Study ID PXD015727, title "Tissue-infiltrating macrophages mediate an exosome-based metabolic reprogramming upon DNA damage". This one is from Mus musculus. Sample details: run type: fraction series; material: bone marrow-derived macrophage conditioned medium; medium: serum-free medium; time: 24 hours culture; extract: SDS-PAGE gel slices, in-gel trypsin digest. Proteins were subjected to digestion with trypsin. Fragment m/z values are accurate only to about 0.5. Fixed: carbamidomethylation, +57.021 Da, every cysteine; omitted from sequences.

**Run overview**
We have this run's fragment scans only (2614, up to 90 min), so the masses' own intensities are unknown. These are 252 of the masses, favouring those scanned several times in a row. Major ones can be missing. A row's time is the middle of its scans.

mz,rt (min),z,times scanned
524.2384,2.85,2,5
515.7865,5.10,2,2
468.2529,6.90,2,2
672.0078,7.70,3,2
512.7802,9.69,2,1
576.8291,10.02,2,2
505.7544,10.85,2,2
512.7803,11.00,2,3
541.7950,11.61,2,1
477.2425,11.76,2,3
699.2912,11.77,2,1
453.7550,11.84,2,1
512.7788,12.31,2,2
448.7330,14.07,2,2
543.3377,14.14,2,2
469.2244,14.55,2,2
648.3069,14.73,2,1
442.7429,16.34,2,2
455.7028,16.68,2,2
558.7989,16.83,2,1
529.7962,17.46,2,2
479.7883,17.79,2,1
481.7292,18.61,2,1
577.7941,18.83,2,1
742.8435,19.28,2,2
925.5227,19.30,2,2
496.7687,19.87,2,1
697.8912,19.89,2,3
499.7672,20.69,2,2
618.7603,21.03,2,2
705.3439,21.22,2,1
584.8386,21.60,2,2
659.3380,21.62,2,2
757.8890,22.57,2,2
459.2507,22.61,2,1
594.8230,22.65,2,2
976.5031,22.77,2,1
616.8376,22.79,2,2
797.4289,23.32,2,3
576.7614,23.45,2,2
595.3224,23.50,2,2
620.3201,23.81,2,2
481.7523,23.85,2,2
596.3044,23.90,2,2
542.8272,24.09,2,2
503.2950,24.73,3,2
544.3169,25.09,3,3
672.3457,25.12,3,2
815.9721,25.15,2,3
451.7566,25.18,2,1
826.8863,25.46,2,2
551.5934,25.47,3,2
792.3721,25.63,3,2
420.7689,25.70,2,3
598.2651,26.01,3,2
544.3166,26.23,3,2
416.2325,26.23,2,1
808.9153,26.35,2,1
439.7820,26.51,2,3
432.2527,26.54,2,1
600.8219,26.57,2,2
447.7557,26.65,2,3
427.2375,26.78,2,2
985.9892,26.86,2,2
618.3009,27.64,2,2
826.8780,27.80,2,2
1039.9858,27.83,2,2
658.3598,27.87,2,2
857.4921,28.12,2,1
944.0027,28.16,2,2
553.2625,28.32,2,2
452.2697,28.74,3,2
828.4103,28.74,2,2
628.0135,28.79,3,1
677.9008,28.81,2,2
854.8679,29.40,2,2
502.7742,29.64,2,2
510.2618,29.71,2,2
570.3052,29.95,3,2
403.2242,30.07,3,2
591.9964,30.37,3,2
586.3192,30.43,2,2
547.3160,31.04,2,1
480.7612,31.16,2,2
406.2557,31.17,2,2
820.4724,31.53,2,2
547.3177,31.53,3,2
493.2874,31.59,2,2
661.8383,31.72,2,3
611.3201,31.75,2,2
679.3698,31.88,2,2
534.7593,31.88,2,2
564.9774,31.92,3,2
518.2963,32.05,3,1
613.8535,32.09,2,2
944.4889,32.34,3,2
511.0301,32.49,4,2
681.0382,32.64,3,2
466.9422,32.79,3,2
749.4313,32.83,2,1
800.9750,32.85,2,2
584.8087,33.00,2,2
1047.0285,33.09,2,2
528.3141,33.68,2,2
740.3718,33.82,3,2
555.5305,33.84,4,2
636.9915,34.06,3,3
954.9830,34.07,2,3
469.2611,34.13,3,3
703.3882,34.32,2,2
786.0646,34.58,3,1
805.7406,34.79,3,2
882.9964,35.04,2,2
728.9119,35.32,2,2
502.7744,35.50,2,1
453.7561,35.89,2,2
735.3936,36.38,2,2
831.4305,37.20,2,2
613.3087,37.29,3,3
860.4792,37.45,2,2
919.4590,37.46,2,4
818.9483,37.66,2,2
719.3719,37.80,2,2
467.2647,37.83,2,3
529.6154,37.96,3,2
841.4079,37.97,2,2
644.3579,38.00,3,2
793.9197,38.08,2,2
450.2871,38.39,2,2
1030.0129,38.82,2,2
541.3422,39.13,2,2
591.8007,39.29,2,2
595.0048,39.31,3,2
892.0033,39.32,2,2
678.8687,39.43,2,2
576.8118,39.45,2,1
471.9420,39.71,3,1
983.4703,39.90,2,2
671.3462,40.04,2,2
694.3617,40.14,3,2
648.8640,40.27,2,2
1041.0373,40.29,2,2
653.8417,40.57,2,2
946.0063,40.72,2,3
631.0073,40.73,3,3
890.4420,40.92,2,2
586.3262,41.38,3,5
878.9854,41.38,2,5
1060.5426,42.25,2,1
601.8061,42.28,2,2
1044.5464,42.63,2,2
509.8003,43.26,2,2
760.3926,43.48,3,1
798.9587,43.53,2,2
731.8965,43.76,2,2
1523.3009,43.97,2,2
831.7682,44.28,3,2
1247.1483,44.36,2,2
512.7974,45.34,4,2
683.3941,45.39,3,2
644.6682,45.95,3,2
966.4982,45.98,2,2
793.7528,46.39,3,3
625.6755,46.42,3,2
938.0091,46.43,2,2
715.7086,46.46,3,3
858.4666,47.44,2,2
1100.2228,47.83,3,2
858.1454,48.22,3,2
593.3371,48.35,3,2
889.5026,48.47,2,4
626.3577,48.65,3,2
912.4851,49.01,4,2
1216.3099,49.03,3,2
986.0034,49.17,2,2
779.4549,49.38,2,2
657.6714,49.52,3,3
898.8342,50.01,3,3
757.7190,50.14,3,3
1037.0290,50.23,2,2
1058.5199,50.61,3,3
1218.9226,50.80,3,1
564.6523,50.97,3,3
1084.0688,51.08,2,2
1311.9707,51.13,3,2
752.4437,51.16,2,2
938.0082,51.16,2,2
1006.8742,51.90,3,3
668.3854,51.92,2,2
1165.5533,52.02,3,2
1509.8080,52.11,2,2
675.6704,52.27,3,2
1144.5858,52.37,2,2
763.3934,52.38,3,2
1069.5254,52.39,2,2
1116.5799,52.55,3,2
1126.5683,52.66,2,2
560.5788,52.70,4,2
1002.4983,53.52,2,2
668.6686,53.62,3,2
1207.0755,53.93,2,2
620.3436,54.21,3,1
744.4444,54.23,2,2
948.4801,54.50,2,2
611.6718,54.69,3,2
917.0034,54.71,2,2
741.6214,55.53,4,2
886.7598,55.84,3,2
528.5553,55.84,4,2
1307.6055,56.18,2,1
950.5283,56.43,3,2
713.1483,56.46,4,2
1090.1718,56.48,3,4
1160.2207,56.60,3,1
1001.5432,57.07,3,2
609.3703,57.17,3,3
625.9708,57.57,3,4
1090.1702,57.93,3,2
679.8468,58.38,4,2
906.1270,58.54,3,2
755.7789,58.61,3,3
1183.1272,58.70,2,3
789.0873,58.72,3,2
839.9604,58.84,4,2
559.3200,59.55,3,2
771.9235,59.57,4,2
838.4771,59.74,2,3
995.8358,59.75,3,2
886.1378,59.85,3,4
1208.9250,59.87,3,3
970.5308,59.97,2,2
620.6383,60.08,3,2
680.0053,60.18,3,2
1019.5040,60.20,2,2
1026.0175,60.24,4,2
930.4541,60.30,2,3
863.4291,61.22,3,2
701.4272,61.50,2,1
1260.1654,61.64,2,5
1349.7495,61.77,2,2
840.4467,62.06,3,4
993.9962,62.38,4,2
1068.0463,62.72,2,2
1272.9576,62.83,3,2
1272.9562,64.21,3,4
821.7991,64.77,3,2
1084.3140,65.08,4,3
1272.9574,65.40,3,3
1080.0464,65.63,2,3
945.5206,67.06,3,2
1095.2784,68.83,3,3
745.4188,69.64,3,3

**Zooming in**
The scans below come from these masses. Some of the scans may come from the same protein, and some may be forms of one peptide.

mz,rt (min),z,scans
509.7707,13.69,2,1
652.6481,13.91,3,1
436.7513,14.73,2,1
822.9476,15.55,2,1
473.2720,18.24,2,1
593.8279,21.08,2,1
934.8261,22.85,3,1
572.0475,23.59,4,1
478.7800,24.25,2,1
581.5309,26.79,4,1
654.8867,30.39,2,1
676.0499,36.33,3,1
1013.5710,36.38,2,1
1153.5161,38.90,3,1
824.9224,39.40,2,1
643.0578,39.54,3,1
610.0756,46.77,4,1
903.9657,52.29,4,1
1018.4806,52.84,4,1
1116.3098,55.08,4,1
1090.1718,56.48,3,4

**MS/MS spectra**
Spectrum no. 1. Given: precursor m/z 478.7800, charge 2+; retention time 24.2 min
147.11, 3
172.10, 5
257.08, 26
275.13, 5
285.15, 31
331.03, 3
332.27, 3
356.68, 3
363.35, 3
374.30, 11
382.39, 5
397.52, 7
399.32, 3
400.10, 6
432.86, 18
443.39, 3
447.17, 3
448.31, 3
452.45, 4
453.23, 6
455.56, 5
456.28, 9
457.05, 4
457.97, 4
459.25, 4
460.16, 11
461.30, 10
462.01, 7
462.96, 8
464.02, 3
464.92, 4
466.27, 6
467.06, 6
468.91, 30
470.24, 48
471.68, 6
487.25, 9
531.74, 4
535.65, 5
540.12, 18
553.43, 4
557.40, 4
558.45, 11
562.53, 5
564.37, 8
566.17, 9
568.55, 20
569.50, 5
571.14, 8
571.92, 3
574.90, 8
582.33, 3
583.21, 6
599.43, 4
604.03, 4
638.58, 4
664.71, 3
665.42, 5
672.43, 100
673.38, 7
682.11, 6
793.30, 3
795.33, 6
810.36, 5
Possible peptides:
1. GQVANVIQK - fairly high, 90%
2. NIQNLVQK - very low, 5%
Explained peaks, assuming the first:
| m/z | ion |
|---|---|
| 147.11 | y1 |
| 275.13 | y2 |
| 487.25 | y4 |
| 672.43 | y6 |
| 285.15 | b3 |
| 810.36 | b8 |
| 453.23 | b5-NH3 |
| 665.42 | b7-NH3 |
| 257.08 | a3 or y2-H2O |
| 673.38 | y6 M+1 |

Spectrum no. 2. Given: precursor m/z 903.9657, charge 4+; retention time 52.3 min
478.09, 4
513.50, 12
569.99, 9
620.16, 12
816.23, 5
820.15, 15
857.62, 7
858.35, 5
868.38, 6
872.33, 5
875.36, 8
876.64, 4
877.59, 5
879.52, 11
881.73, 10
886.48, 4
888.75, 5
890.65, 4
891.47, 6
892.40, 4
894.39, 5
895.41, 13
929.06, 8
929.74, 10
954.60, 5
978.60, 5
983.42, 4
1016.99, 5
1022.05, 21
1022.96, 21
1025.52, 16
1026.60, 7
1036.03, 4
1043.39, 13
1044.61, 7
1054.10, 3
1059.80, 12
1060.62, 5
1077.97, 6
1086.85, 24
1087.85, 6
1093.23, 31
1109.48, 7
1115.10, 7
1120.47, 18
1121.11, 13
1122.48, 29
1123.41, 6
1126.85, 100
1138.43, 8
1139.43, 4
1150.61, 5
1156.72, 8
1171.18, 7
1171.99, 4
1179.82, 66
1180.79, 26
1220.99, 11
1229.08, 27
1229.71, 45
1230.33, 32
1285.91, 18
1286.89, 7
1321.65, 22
Possible peptides:
1. VHTVEDYQAIVDAEWNILYDKLEKIHQSGAK - high, 99%
Explained peaks:
| m/z | ion |
|---|---|
| 868.38 | y8 |
| 929.06 | y16²⁺ |
| 1022.05 | y17²⁺ |
| 1086.85 | y18²⁺ |
| 1122.48 | y19²⁺ |
| 1179.82 | y20²⁺ |
| 1229.08 | y21²⁺ |
| 820.15 | y21³⁺ |
| 1285.91 | y22²⁺ |
| 1321.65 | y23²⁺ |
| 1059.80 | y27³⁺ |
| 1043.39 | b9 |
| 1025.52 | b9-H2O |
| 620.16 | y11²⁺ or y16³⁺ |
| 1026.60 | b9-H2O M+1 |

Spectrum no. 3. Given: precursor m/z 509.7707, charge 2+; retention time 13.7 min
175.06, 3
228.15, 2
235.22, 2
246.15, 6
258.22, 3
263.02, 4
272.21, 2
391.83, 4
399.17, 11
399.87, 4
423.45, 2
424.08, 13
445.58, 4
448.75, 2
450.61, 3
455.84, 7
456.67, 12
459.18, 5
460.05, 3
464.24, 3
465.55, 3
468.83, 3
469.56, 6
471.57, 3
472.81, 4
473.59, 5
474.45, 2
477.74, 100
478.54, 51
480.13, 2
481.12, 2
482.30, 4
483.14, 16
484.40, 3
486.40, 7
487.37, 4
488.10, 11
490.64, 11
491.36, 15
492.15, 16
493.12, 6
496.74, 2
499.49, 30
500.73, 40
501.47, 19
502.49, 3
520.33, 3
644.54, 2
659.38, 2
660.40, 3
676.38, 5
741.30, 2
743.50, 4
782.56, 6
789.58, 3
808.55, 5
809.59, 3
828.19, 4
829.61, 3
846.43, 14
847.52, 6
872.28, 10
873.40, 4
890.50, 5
Possible peptides:
1. TAGLRPM(+15.99)EK - high, 99%
Explained peaks:
| m/z | ion |
|---|---|
| 520.33 | y4 |
| 676.38 | y5 |
| 846.43 | y7 |
| 424.08 | y7²⁺ |
| 499.49 | b5 |
| 743.50 | b7 |
| 872.28 | b8 |
| 258.22 | y2-H2O |
| 659.38 | y5-NH3 |
| 482.30 | b5-NH3 |
| 500.73 | p-H2O²⁺ |
| 847.52 | y7 M+1 |
| 873.40 | b8 M+1 |

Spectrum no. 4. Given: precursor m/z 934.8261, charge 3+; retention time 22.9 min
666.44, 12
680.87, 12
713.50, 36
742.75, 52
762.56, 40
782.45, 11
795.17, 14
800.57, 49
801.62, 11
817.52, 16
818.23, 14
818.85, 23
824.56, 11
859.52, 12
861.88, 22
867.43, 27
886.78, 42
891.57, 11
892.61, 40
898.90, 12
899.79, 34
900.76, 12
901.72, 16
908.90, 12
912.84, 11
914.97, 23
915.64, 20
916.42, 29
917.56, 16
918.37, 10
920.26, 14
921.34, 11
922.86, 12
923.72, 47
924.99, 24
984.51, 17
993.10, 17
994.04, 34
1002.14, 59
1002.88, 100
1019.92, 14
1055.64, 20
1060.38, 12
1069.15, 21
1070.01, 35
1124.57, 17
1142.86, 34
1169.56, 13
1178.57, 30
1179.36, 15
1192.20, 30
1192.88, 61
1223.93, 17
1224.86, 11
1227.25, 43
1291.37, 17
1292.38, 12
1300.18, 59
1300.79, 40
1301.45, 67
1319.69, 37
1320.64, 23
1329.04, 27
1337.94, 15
Possible peptides:
1. GTVVAEKDRPHEGTRPVHAVFVSEGK - high, 99%
Explained peaks:
| m/z | ion |
|---|---|
| 666.44 | y6 |
| 1169.56 | y11 |
| 742.75 | y14²⁺ |
| 1002.14 | y18²⁺ |
| 1223.93 | y22²⁺ |
| 800.57 | b8 |
| 1319.69 | b12 |
| 817.52 | b15²⁺ |
| 1019.92 | b19²⁺ |
| 1069.15 | b20²⁺ |
| 1142.86 | b21²⁺ |
| 1192.20 | b22²⁺ |
| 1300.18 | b24²⁺ |
| 1329.04 | b25²⁺ |
| 782.45 | b8-H2O |
| 801.62 | b8 M+1 |
| 1320.64 | b12 M+1 |

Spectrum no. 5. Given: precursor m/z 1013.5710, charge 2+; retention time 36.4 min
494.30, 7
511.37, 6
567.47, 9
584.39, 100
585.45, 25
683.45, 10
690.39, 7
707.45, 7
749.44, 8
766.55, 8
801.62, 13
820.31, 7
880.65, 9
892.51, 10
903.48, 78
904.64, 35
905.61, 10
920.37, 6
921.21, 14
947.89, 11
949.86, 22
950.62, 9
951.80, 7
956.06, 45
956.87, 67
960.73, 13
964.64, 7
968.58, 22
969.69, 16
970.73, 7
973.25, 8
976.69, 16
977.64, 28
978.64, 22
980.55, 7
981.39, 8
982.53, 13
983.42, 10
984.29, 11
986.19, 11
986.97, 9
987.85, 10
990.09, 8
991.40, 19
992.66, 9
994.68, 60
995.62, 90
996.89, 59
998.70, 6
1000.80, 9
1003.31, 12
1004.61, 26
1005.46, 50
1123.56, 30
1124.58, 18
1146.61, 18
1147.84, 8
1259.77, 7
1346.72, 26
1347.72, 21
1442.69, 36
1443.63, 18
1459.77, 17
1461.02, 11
Possible peptides:
1. DAGPLLISLKDGYVPPKSR - high, 99%
Explained peaks:
| m/z | ion |
|---|---|
| 584.39 | y5 |
| 683.45 | y6 |
| 903.48 | y8 |
| 1146.61 | y10 |
| 1259.77 | y11 |
| 1346.72 | y12 |
| 1459.77 | y13 |
| 920.37 | y17²⁺ |
| 956.06 | y18²⁺ |
| 1123.56 | b11 |
| 1442.69 | b14 |
| 749.44 | b8-H2O |
| 980.55 | a10 |
| 1004.61 | p-H2O²⁺ |
| 1005.46 | p-NH3²⁺ |
| 585.45 | y5 M+1 |
| 904.64 | y8 M+1 |
| 1124.58 | b11 M+1 |
| 1347.72 | y12 M+1 |
| 1443.63 | b14 M+1 |

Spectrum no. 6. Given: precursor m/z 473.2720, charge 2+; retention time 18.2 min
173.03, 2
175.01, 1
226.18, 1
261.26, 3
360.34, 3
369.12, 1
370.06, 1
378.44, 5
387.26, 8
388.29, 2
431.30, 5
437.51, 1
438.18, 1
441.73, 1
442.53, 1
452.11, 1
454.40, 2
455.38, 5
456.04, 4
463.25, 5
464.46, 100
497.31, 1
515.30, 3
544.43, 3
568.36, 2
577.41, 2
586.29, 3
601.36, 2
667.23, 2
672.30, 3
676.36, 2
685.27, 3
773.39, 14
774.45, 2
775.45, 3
Possible peptides:
1. TATQLAVNK - high, 99%
Explained peaks:
| m/z | ion |
|---|---|
| 261.26 | y2 |
| 360.34 | y3 |
| 431.30 | y4 |
| 544.43 | y5 |
| 672.30 | y6 |
| 773.39 | y7 |
| 387.26 | y7²⁺ |
| 173.03 | b2 |
| 515.30 | b5 |
| 586.29 | b6 |
| 685.27 | b7 |
| 464.46 | p-H2O²⁺ |
| 774.45 | y7 M+1 |

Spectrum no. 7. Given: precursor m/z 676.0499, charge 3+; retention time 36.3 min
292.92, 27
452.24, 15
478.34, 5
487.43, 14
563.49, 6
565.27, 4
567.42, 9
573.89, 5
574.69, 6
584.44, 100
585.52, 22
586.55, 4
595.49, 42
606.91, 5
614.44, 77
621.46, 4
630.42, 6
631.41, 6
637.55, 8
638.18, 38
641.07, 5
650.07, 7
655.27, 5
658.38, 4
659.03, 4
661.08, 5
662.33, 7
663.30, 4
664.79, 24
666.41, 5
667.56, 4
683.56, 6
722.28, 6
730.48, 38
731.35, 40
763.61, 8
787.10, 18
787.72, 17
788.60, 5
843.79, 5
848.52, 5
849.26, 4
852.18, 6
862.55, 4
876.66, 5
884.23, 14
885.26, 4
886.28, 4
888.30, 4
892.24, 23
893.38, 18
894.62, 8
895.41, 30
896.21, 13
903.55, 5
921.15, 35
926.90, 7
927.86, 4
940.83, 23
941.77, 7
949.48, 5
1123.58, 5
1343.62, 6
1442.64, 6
Same neutral mass as scan 5, at another charge and at about the same time. The peaks in common include that scan's b11, y5, y6 and y8.
Possible peptides:
1. DAGPLLISLKDGYVPPKSR - high, 99%
Explained peaks:
| m/z | ion |
|---|---|
| 487.43 | y4 |
| 584.44 | y5 |
| 292.92 | y5²⁺ |
| 683.56 | y6 |
| 903.55 | y8 |
| 452.24 | y8²⁺ |
| 573.89 | y10²⁺ |
| 630.42 | y11²⁺ |
| 730.48 | y13²⁺ |
| 787.10 | y14²⁺ |
| 843.79 | y15²⁺ |
| 892.24 | y16²⁺ |
| 595.49 | y16³⁺ |
| 614.44 | y17³⁺ |
| 638.18 | y18³⁺ |
| 567.42 | b6 |
| 1123.58 | b11 |
| 1343.62 | b13 |
| 666.41 | y6-NH3 |
| 862.55 | b9-H2O |
| 585.52 | y5 M+1 |

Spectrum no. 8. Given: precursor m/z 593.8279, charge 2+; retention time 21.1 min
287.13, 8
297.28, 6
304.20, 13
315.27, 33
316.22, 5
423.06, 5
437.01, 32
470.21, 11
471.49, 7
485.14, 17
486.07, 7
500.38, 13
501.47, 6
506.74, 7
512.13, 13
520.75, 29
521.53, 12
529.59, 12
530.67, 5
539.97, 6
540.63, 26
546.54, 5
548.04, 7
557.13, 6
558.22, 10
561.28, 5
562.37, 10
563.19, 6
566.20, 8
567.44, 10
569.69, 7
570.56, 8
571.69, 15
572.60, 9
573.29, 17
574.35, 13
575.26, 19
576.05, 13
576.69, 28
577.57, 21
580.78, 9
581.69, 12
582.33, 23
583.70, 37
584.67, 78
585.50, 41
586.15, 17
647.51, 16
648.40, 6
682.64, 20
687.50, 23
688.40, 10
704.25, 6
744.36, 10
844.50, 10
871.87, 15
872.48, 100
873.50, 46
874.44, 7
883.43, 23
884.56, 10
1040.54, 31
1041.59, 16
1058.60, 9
Possible peptides:
1. FRHVFGQPAK - high, 99%
Explained peaks:
| m/z | ion |
|---|---|
| 315.27 | y3 |
| 500.38 | y5 |
| 647.51 | y6 |
| 883.43 | y8 |
| 304.20 | b2 |
| 687.50 | b5 |
| 744.36 | b6 |
| 872.48 | b7 |
| 437.01 | b7²⁺ |
| 1040.54 | b9 |
| 297.28 | y3-H2O |
| 287.13 | b2-NH3 |
| 584.67 | p-H2O²⁺ |
| 648.40 | y6 M+1 |
| 688.40 | b5 M+1 |
| 873.50 | b7 M+1 |
| 884.56 | y8 M+1 |
| 1041.59 | b9 M+1 |

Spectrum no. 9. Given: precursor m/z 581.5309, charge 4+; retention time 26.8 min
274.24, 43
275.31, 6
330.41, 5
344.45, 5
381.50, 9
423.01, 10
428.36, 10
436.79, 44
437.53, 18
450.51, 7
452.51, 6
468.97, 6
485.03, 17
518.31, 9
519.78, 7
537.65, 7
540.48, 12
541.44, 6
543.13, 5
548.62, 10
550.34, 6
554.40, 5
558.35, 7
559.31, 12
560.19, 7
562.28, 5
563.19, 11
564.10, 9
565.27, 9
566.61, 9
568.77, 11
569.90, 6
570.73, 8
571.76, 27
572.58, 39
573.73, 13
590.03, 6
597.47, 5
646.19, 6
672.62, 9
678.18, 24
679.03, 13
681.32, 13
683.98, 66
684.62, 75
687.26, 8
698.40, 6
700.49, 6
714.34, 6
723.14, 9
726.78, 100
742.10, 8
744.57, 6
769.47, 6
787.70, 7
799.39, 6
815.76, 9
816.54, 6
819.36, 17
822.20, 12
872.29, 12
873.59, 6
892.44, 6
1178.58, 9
Compared with scan 8, this peptide measures about 1136.45 Da heavier. Recurring here: scan 8's b5, b6, b7 and b7²⁺.
Possible peptides:
1. FRHVFGQPAKADQCYEDVR - high, 99%
Explained peaks:
| m/z | ion |
|---|---|
| 274.24 | y2 |
| 518.31 | y4 |
| 681.32 | y5 |
| 726.78 | y12²⁺ |
| 819.36 | y14²⁺ |
| 892.44 | y15²⁺ |
| 687.26 | b5 |
| 344.45 | b5²⁺ |
| 744.57 | b6 |
| 872.29 | b7 |
| 436.79 | b7²⁺ |
| 742.10 | b13²⁺ |
| 822.20 | b14²⁺ |
| 548.62 | b14³⁺ |
| 683.98 | b17³⁺ |
| 540.48 | b4 or y14-H2O³⁺ |
| 678.18 | b12²⁺ or y11²⁺ |

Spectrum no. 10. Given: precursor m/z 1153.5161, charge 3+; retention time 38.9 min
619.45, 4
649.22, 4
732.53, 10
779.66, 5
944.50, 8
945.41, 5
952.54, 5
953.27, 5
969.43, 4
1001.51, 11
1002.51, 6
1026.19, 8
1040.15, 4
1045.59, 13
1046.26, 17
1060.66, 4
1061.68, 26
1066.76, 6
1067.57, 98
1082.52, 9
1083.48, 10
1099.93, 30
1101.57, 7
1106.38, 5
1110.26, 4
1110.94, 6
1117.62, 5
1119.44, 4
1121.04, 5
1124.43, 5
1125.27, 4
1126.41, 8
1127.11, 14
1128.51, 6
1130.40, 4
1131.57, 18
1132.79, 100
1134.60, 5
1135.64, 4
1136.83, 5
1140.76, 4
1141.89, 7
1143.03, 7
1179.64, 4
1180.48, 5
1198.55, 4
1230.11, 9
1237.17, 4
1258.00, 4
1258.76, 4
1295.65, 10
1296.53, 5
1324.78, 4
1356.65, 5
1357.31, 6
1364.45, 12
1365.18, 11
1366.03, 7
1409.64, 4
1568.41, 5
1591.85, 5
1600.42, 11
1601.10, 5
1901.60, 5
Possible peptides:
1. LFPSGLDQKDM(+15.99)HGDSEYNIM(+15.99)FGPDICGPGTK - fairly high, 90%
Explained peaks:
| m/z | ion |
|---|---|
| 619.45 | y6 |
| 732.53 | y7 |
| 944.50 | y9 |
| 1001.51 | y10 |
| 1295.65 | y12 |
| 1179.64 | y21²⁺ |
| 1237.17 | y22²⁺ |
| 1365.18 | y24²⁺ |
| 1101.57 | b10 |
| 1026.19 | b18²⁺ |
| 1082.52 | b19²⁺ |
| 1258.00 | b22²⁺ |
| 1364.45 | b24²⁺ |
| 1131.57 | y11-NH3 |
| 1083.48 | b10-H2O |
| 1046.26 | b28-H2O³⁺ |
| 945.41 | y9 M+1 |
| 1002.51 | y10 M+1 |
| 1296.53 | y12 M+1 |

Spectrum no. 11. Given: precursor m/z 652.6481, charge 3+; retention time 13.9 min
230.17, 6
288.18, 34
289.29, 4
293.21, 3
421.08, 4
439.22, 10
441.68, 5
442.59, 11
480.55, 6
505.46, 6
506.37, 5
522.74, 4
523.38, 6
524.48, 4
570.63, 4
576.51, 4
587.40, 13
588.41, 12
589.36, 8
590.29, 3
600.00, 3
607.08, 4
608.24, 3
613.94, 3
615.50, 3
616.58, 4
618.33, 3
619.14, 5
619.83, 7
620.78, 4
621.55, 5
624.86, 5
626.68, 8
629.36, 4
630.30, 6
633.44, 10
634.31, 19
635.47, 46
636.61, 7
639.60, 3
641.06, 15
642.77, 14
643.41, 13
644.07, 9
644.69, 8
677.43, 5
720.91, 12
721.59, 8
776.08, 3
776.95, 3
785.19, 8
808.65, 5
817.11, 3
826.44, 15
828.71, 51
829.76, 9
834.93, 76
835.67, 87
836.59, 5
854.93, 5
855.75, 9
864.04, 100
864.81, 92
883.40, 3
Possible peptides:
1. TQASQSTQAHENNRDIR - high, 99%
Explained peaks:
| m/z | ion |
|---|---|
| 288.18 | y2 |
| 677.43 | y11²⁺ |
| 720.91 | y12²⁺ |
| 785.19 | y13²⁺ |
| 828.71 | y14²⁺ |
| 864.04 | y15²⁺ |
| 230.17 | b2 |
| 642.77 | b12²⁺ |
| 834.93 | b15²⁺ |
| 633.44 | b12-H2O²⁺ |

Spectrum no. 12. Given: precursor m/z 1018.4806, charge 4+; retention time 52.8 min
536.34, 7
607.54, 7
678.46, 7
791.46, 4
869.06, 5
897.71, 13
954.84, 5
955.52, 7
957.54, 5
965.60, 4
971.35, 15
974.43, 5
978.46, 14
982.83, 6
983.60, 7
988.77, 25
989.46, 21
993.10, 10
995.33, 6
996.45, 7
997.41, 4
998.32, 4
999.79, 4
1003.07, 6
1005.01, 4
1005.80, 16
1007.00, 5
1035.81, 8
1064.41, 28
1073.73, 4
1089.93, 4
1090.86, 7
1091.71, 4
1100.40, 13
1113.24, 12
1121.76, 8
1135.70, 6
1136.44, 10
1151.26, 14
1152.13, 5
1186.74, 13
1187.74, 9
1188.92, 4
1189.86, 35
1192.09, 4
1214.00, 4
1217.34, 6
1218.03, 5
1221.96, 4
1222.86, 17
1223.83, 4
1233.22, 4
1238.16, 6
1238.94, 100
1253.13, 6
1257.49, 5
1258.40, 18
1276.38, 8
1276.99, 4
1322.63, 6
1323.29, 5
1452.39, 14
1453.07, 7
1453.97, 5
Possible peptides:
1. SGTIFDNFLITNDEAYAEEFGNETWGVTKAAEKQM(+15.99)K - fairly high, 90%
Explained peaks:
| m/z | ion |
|---|---|
| 897.71 | y16²⁺ |
| 971.35 | y17²⁺ |
| 1100.40 | y19²⁺ |
| 1135.70 | y20²⁺ |
| 988.77 | y26³⁺ |
| 1113.24 | y29³⁺ |
| 1151.26 | y30³⁺ |
| 978.46 | b9-NH3 |

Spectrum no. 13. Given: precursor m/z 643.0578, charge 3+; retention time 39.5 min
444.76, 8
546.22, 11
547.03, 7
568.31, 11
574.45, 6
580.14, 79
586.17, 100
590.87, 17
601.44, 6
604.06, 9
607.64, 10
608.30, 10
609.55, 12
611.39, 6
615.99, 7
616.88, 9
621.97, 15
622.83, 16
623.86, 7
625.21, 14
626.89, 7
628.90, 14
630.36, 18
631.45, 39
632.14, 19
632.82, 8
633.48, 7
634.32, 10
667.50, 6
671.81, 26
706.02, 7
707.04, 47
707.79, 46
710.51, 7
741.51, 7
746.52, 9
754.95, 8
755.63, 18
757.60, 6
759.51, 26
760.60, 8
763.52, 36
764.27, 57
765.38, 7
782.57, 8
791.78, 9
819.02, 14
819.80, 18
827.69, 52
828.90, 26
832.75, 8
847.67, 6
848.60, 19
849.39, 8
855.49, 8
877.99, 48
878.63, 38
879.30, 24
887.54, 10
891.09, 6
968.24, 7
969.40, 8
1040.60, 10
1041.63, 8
Possible peptides:
1. TATQLAVNKIKEIAVTVK - high, 99%
Explained peaks:
| m/z | ion |
|---|---|
| 630.36 | y6 |
| 759.51 | y7 |
| 887.54 | y8 |
| 621.97 | y11²⁺ |
| 671.81 | y12²⁺ |
| 707.04 | y13²⁺ |
| 763.52 | y14²⁺ |
| 827.69 | y15²⁺ |
| 877.99 | y16²⁺ |
| 609.55 | y17³⁺ |
| 586.17 | b6 |
| 1040.60 | b10 |
| 706.02 | b13²⁺ |
| 891.09 | b17²⁺ |
| 568.31 | b6-H2O |
| 760.60 | y7 M+1 |
| 1041.63 | b10 M+1 |

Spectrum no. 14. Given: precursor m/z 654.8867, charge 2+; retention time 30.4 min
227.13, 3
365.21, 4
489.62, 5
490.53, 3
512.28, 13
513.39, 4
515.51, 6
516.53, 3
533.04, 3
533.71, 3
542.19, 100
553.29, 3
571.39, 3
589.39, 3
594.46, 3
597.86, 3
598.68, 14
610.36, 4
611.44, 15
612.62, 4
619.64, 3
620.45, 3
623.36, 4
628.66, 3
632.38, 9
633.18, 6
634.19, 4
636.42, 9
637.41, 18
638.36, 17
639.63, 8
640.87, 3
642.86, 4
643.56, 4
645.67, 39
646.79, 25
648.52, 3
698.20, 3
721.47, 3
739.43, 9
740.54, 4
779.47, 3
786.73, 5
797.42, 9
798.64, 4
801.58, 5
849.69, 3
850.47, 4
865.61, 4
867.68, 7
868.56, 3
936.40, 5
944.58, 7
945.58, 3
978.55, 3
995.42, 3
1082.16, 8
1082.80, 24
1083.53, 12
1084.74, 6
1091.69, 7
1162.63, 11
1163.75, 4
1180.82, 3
Possible peptides:
1. LISQQKVFFAK - high, 99%
Explained peaks:
| m/z | ion |
|---|---|
| 365.21 | y3 |
| 512.28 | y4 |
| 611.44 | y5 |
| 739.43 | y6 |
| 1082.80 | y9 |
| 542.19 | y9²⁺ |
| 598.68 | y10²⁺ |
| 227.13 | b2 |
| 797.42 | b7 |
| 944.58 | b8 |
| 1091.69 | b9 |
| 1162.63 | b10 |
| 721.47 | y6-H2O |
| 850.47 | y7-NH3 |
| 978.55 | y8-NH3 |
| 553.29 | b5-NH3 |
| 779.47 | b7-H2O |
| 645.67 | p-H2O²⁺ |
| 513.39 | y4 M+1 |
| 612.62 | y5 M+1 |
| 740.54 | y6 M+1 |
| 945.58 | b8 M+1 |
| 1163.75 | b10 M+1 |

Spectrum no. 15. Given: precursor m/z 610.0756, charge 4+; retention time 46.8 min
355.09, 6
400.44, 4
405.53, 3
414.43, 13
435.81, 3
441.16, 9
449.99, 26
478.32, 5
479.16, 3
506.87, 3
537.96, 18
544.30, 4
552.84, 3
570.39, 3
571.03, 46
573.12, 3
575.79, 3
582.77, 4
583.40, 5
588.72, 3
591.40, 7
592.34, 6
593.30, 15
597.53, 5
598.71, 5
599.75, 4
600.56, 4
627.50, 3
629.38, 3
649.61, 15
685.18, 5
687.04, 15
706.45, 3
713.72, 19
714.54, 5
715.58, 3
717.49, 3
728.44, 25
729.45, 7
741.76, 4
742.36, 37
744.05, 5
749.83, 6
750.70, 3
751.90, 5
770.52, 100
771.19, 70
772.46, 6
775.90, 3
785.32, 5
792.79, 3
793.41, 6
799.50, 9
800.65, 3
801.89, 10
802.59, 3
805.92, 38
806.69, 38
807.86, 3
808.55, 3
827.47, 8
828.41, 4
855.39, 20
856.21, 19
Possible peptides:
1. AIKNDSVVAGGGAIEM(+15.99)ELSKYLR - high, 99%
Explained peaks:
| m/z | ion |
|---|---|
| 649.61 | y10²⁺ |
| 713.72 | y12²⁺ |
| 742.36 | y13²⁺ |
| 770.52 | y14²⁺ |
| 805.92 | y15²⁺ |
| 537.96 | y15³⁺ |
| 855.39 | y16²⁺ |
| 629.38 | b6 |
| 728.44 | b7 |
| 827.47 | b8 |
| 414.43 | b8²⁺ |
| 449.99 | b9²⁺ |
| 571.03 | b13²⁺ |
| 799.50 | a8 |
| 729.45 | b7 M+1 |
| 828.41 | b8 M+1 |

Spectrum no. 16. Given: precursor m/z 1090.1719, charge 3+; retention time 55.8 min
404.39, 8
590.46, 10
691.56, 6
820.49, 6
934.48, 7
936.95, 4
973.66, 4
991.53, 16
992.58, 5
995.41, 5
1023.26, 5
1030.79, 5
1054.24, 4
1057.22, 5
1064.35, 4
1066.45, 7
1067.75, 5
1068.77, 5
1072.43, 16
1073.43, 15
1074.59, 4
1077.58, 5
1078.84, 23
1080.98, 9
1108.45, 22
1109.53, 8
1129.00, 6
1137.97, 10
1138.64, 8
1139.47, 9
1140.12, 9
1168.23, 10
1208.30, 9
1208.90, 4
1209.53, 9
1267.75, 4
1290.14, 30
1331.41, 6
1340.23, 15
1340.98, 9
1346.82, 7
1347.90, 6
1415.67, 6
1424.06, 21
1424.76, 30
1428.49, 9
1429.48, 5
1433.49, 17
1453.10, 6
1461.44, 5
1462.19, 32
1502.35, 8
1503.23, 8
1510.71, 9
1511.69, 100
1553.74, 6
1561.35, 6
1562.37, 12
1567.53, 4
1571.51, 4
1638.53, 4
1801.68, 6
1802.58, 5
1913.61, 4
Possible peptides:
1. SGTIFDNFLITNDEAYAEEFGNETWGVTK - high, 99%
Explained peaks:
| m/z | ion |
|---|---|
| 404.39 | y4 |
| 590.46 | y5 |
| 691.56 | y6 |
| 820.49 | y7 |
| 934.48 | y8 |
| 991.53 | y9 |
| 1138.64 | y10 |
| 1030.79 | y18²⁺ |
| 1080.98 | y19²⁺ |
| 1137.97 | y20²⁺ |
| 995.41 | b9 |
| 1108.45 | b10 |
| 1209.53 | b11 |
| 1567.53 | b14 |
| 1801.68 | b16 |
| 936.95 | b17²⁺ |
| 1139.47 | b20²⁺ |
| 1168.23 | b21²⁺ |
| 1340.23 | b24²⁺ |
| 1433.49 | b25²⁺ |
| 1424.06 | b25-H2O²⁺ |
| 1502.35 | b27-H2O²⁺ |
| 1072.43 | y19-NH3²⁺ or y19-H2O²⁺ |
| 1109.53 | b10 M+1 |
| 1802.58 | b16 M+1 |

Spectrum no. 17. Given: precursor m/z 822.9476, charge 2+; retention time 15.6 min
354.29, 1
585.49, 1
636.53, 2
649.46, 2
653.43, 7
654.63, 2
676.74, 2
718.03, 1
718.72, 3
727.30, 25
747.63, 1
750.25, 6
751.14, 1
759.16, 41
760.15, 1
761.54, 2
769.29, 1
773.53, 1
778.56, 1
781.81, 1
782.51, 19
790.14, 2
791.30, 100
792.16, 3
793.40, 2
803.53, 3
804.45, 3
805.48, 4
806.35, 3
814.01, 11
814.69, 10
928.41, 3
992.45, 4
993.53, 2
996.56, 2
Possible peptides:
1. RRKPDTIEVQQM(+15.99)K - fairly high, 90%
Explained peaks:
| m/z | ion |
|---|---|
| 992.45 | y8 |
| 653.43 | b5 |
| 814.01 | p-H2O²⁺ |
| 993.53 | y8 M+1 |

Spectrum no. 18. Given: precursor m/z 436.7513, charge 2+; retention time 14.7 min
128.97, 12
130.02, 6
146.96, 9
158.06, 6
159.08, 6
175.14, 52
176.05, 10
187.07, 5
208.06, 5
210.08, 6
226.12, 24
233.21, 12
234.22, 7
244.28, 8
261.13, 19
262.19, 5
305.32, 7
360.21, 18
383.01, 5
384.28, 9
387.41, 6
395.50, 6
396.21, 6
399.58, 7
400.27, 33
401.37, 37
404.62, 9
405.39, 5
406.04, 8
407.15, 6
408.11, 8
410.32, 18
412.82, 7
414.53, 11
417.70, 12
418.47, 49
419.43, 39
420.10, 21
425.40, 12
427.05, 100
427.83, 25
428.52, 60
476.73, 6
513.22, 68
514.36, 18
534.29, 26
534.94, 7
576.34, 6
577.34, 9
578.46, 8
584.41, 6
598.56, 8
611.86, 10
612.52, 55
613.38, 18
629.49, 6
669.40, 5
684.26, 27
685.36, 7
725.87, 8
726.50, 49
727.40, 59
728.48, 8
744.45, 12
Possible peptides:
1. GADGVRGLK - high, 98%
Explained peaks:
| m/z | ion |
|---|---|
| 629.49 | y6 |
| 744.45 | y7 |
| 244.28 | b3 |
| 400.27 | b5 |
| 726.50 | b8 |
| 226.12 | b3-H2O |

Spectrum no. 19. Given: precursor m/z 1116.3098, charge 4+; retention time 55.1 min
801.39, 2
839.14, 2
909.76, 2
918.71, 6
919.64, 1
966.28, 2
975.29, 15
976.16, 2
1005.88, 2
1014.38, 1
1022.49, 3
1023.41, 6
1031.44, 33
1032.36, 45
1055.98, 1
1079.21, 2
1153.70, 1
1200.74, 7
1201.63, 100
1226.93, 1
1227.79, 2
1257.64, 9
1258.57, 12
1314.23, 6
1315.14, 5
Possible peptides:
1. HLEEPLSLQELDTSSGVLLPFFDPDTNIVYLCGKGDSSIR - low, 60%
2. something else - low, 40%
Explained peaks:
| m/z | ion |
|---|---|
| 1257.64 | y22²⁺ |
| 1314.23 | y23²⁺ |
| 918.71 | b17²⁺ |
| 975.29 | b18²⁺ |
| 1031.44 | b19²⁺ |

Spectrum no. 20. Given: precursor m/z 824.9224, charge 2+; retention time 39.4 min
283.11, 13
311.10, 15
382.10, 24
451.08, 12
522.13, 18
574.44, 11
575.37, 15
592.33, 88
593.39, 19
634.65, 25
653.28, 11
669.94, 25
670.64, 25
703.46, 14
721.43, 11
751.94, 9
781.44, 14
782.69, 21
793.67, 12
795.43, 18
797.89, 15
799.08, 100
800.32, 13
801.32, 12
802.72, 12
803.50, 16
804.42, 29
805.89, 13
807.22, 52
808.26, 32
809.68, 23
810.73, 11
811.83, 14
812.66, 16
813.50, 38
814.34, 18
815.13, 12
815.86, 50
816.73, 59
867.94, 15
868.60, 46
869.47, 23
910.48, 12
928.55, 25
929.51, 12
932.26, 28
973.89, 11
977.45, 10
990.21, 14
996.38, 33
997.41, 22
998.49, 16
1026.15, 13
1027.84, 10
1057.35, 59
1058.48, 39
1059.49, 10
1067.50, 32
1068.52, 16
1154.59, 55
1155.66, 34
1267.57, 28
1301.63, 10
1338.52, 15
Possible peptides:
1. FYALSAKFEPFSNK - high, 99%
Explained peaks:
| m/z | ion |
|---|---|
| 592.33 | y5 |
| 721.43 | y6 |
| 868.60 | y7 |
| 996.38 | y8 |
| 1067.50 | y9 |
| 1154.59 | y10 |
| 1267.57 | y11 |
| 634.65 | y11²⁺ |
| 1338.52 | y12 |
| 669.94 | y12²⁺ |
| 311.10 | b2 |
| 382.10 | b3 |
| 653.28 | b6 |
| 781.44 | b7 |
| 928.55 | b8 |
| 1057.35 | b9 |
| 1301.63 | b11 |
| 910.48 | b8-H2O |
| 283.11 | a2 |
| 815.86 | p-H2O²⁺ |
| 816.73 | p-NH3²⁺ |
| 593.39 | y5 M+1 |
| 869.47 | y7 M+1 |
| 929.51 | b8 M+1 |
| 997.41 | y8 M+1 |
| 1058.48 | b9 M+1 |
| 1068.52 | y9 M+1 |
| 1155.66 | y10 M+1 |

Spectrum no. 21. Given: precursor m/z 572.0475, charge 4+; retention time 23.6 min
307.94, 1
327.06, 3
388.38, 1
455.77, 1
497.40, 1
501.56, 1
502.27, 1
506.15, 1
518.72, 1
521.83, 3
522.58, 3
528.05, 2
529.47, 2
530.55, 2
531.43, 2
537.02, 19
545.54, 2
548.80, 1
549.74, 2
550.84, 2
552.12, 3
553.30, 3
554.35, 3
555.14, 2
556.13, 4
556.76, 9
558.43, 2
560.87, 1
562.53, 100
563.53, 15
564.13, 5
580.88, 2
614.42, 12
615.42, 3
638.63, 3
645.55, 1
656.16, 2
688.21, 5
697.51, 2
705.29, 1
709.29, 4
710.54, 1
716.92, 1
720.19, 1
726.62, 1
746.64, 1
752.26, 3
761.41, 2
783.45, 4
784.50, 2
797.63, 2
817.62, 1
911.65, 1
Possible peptides:
1. SALPSIQTLVGGGCGNGTGLRNR - low, 50%
2. something else - low, 50%
Explained peaks:
| m/z | ion |
|---|---|
| 558.43 | y4 |
| 638.63 | y13²⁺ |
| 562.53 | b12²⁺ |

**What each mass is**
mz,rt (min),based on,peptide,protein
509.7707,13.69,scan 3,TAGLRPM(+15.99)EK,Nmt1
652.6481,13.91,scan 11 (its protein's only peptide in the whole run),TQASQSTQAHENNRDIR,Coro7 (rests on one peptide)
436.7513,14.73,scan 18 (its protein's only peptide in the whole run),GADGVRGLK,Col11a1 (rests on one peptide)
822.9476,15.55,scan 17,RRKPDTIEVQQM(+15.99)K,Msn (or a close relative)
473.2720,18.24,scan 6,TATQLAVNK,Cct7
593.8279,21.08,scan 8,FRHVFGQPAK,Coro1a
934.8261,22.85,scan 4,GTVVAEKDRPHEGTRPVHAVFVSEGK,Coro1a
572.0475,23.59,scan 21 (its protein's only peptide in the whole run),SALPSIQTLVGGGCGNGTGLRNR (uncertain),"Tmem39a, if the peptide is right (rests on one peptide)"
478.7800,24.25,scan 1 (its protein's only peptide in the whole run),GQVANVIQK,Slc34a1 (rests on one peptide)
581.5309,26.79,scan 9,FRHVFGQPAKADQCYEDVR,Coro1a
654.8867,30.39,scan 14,LISQQKVFFAK,Cct7
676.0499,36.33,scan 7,DAGPLLISLKDGYVPPKSR,Coro1a
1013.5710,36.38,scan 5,DAGPLLISLKDGYVPPKSR,Coro1a
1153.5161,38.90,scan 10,LFPSGLDQKDM(+15.99)HGDSEYNIM(+15.99)FGPDICGPGTK,Calr
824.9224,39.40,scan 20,FYALSAKFEPFSNK,Calr
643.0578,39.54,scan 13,TATQLAVNKIKEIAVTVK,Cct7
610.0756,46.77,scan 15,AIKNDSVVAGGGAIEM(+15.99)ELSKYLR,Cct7
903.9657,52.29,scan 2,VHTVEDYQAIVDAEWNILYDKLEKIHQSGAK,Cct7
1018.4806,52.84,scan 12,SGTIFDNFLITNDEAYAEEFGNETWGVTKAAEKQM(+15.99)K,Calr
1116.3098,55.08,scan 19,HLEEPLSLQELDTSSGVLLPFFDPDTNIVYLCGKGDSSIR (uncertain),"Coro1a, if the peptide is right"
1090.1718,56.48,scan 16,SGTIFDNFLITNDEAYAEEFGNETWGVTK,Calr

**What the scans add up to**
- Scans 2, 6, 13, 14 and 15: 5 peptides of T-complex protein 1 subunit eta (Cct7, P80313). These scans cover residues 127-144, 167-177, 257-287 and 399-421 of its 544 residues.
- Scans 4, 5, 7, 8 and 9: 4 peptides of Coronin-1A (Coro1a, O89053). These scans cover residues 11-29, 208-233 and 384-402 of its 461 residues. Scan 19 may belong here too.
- Scans 10, 12, 16 and 20: 4 peptides of Calreticulin (Calr, P14211). These scans cover residues 74-87, 112-142 and 323-358 of its 416 residues.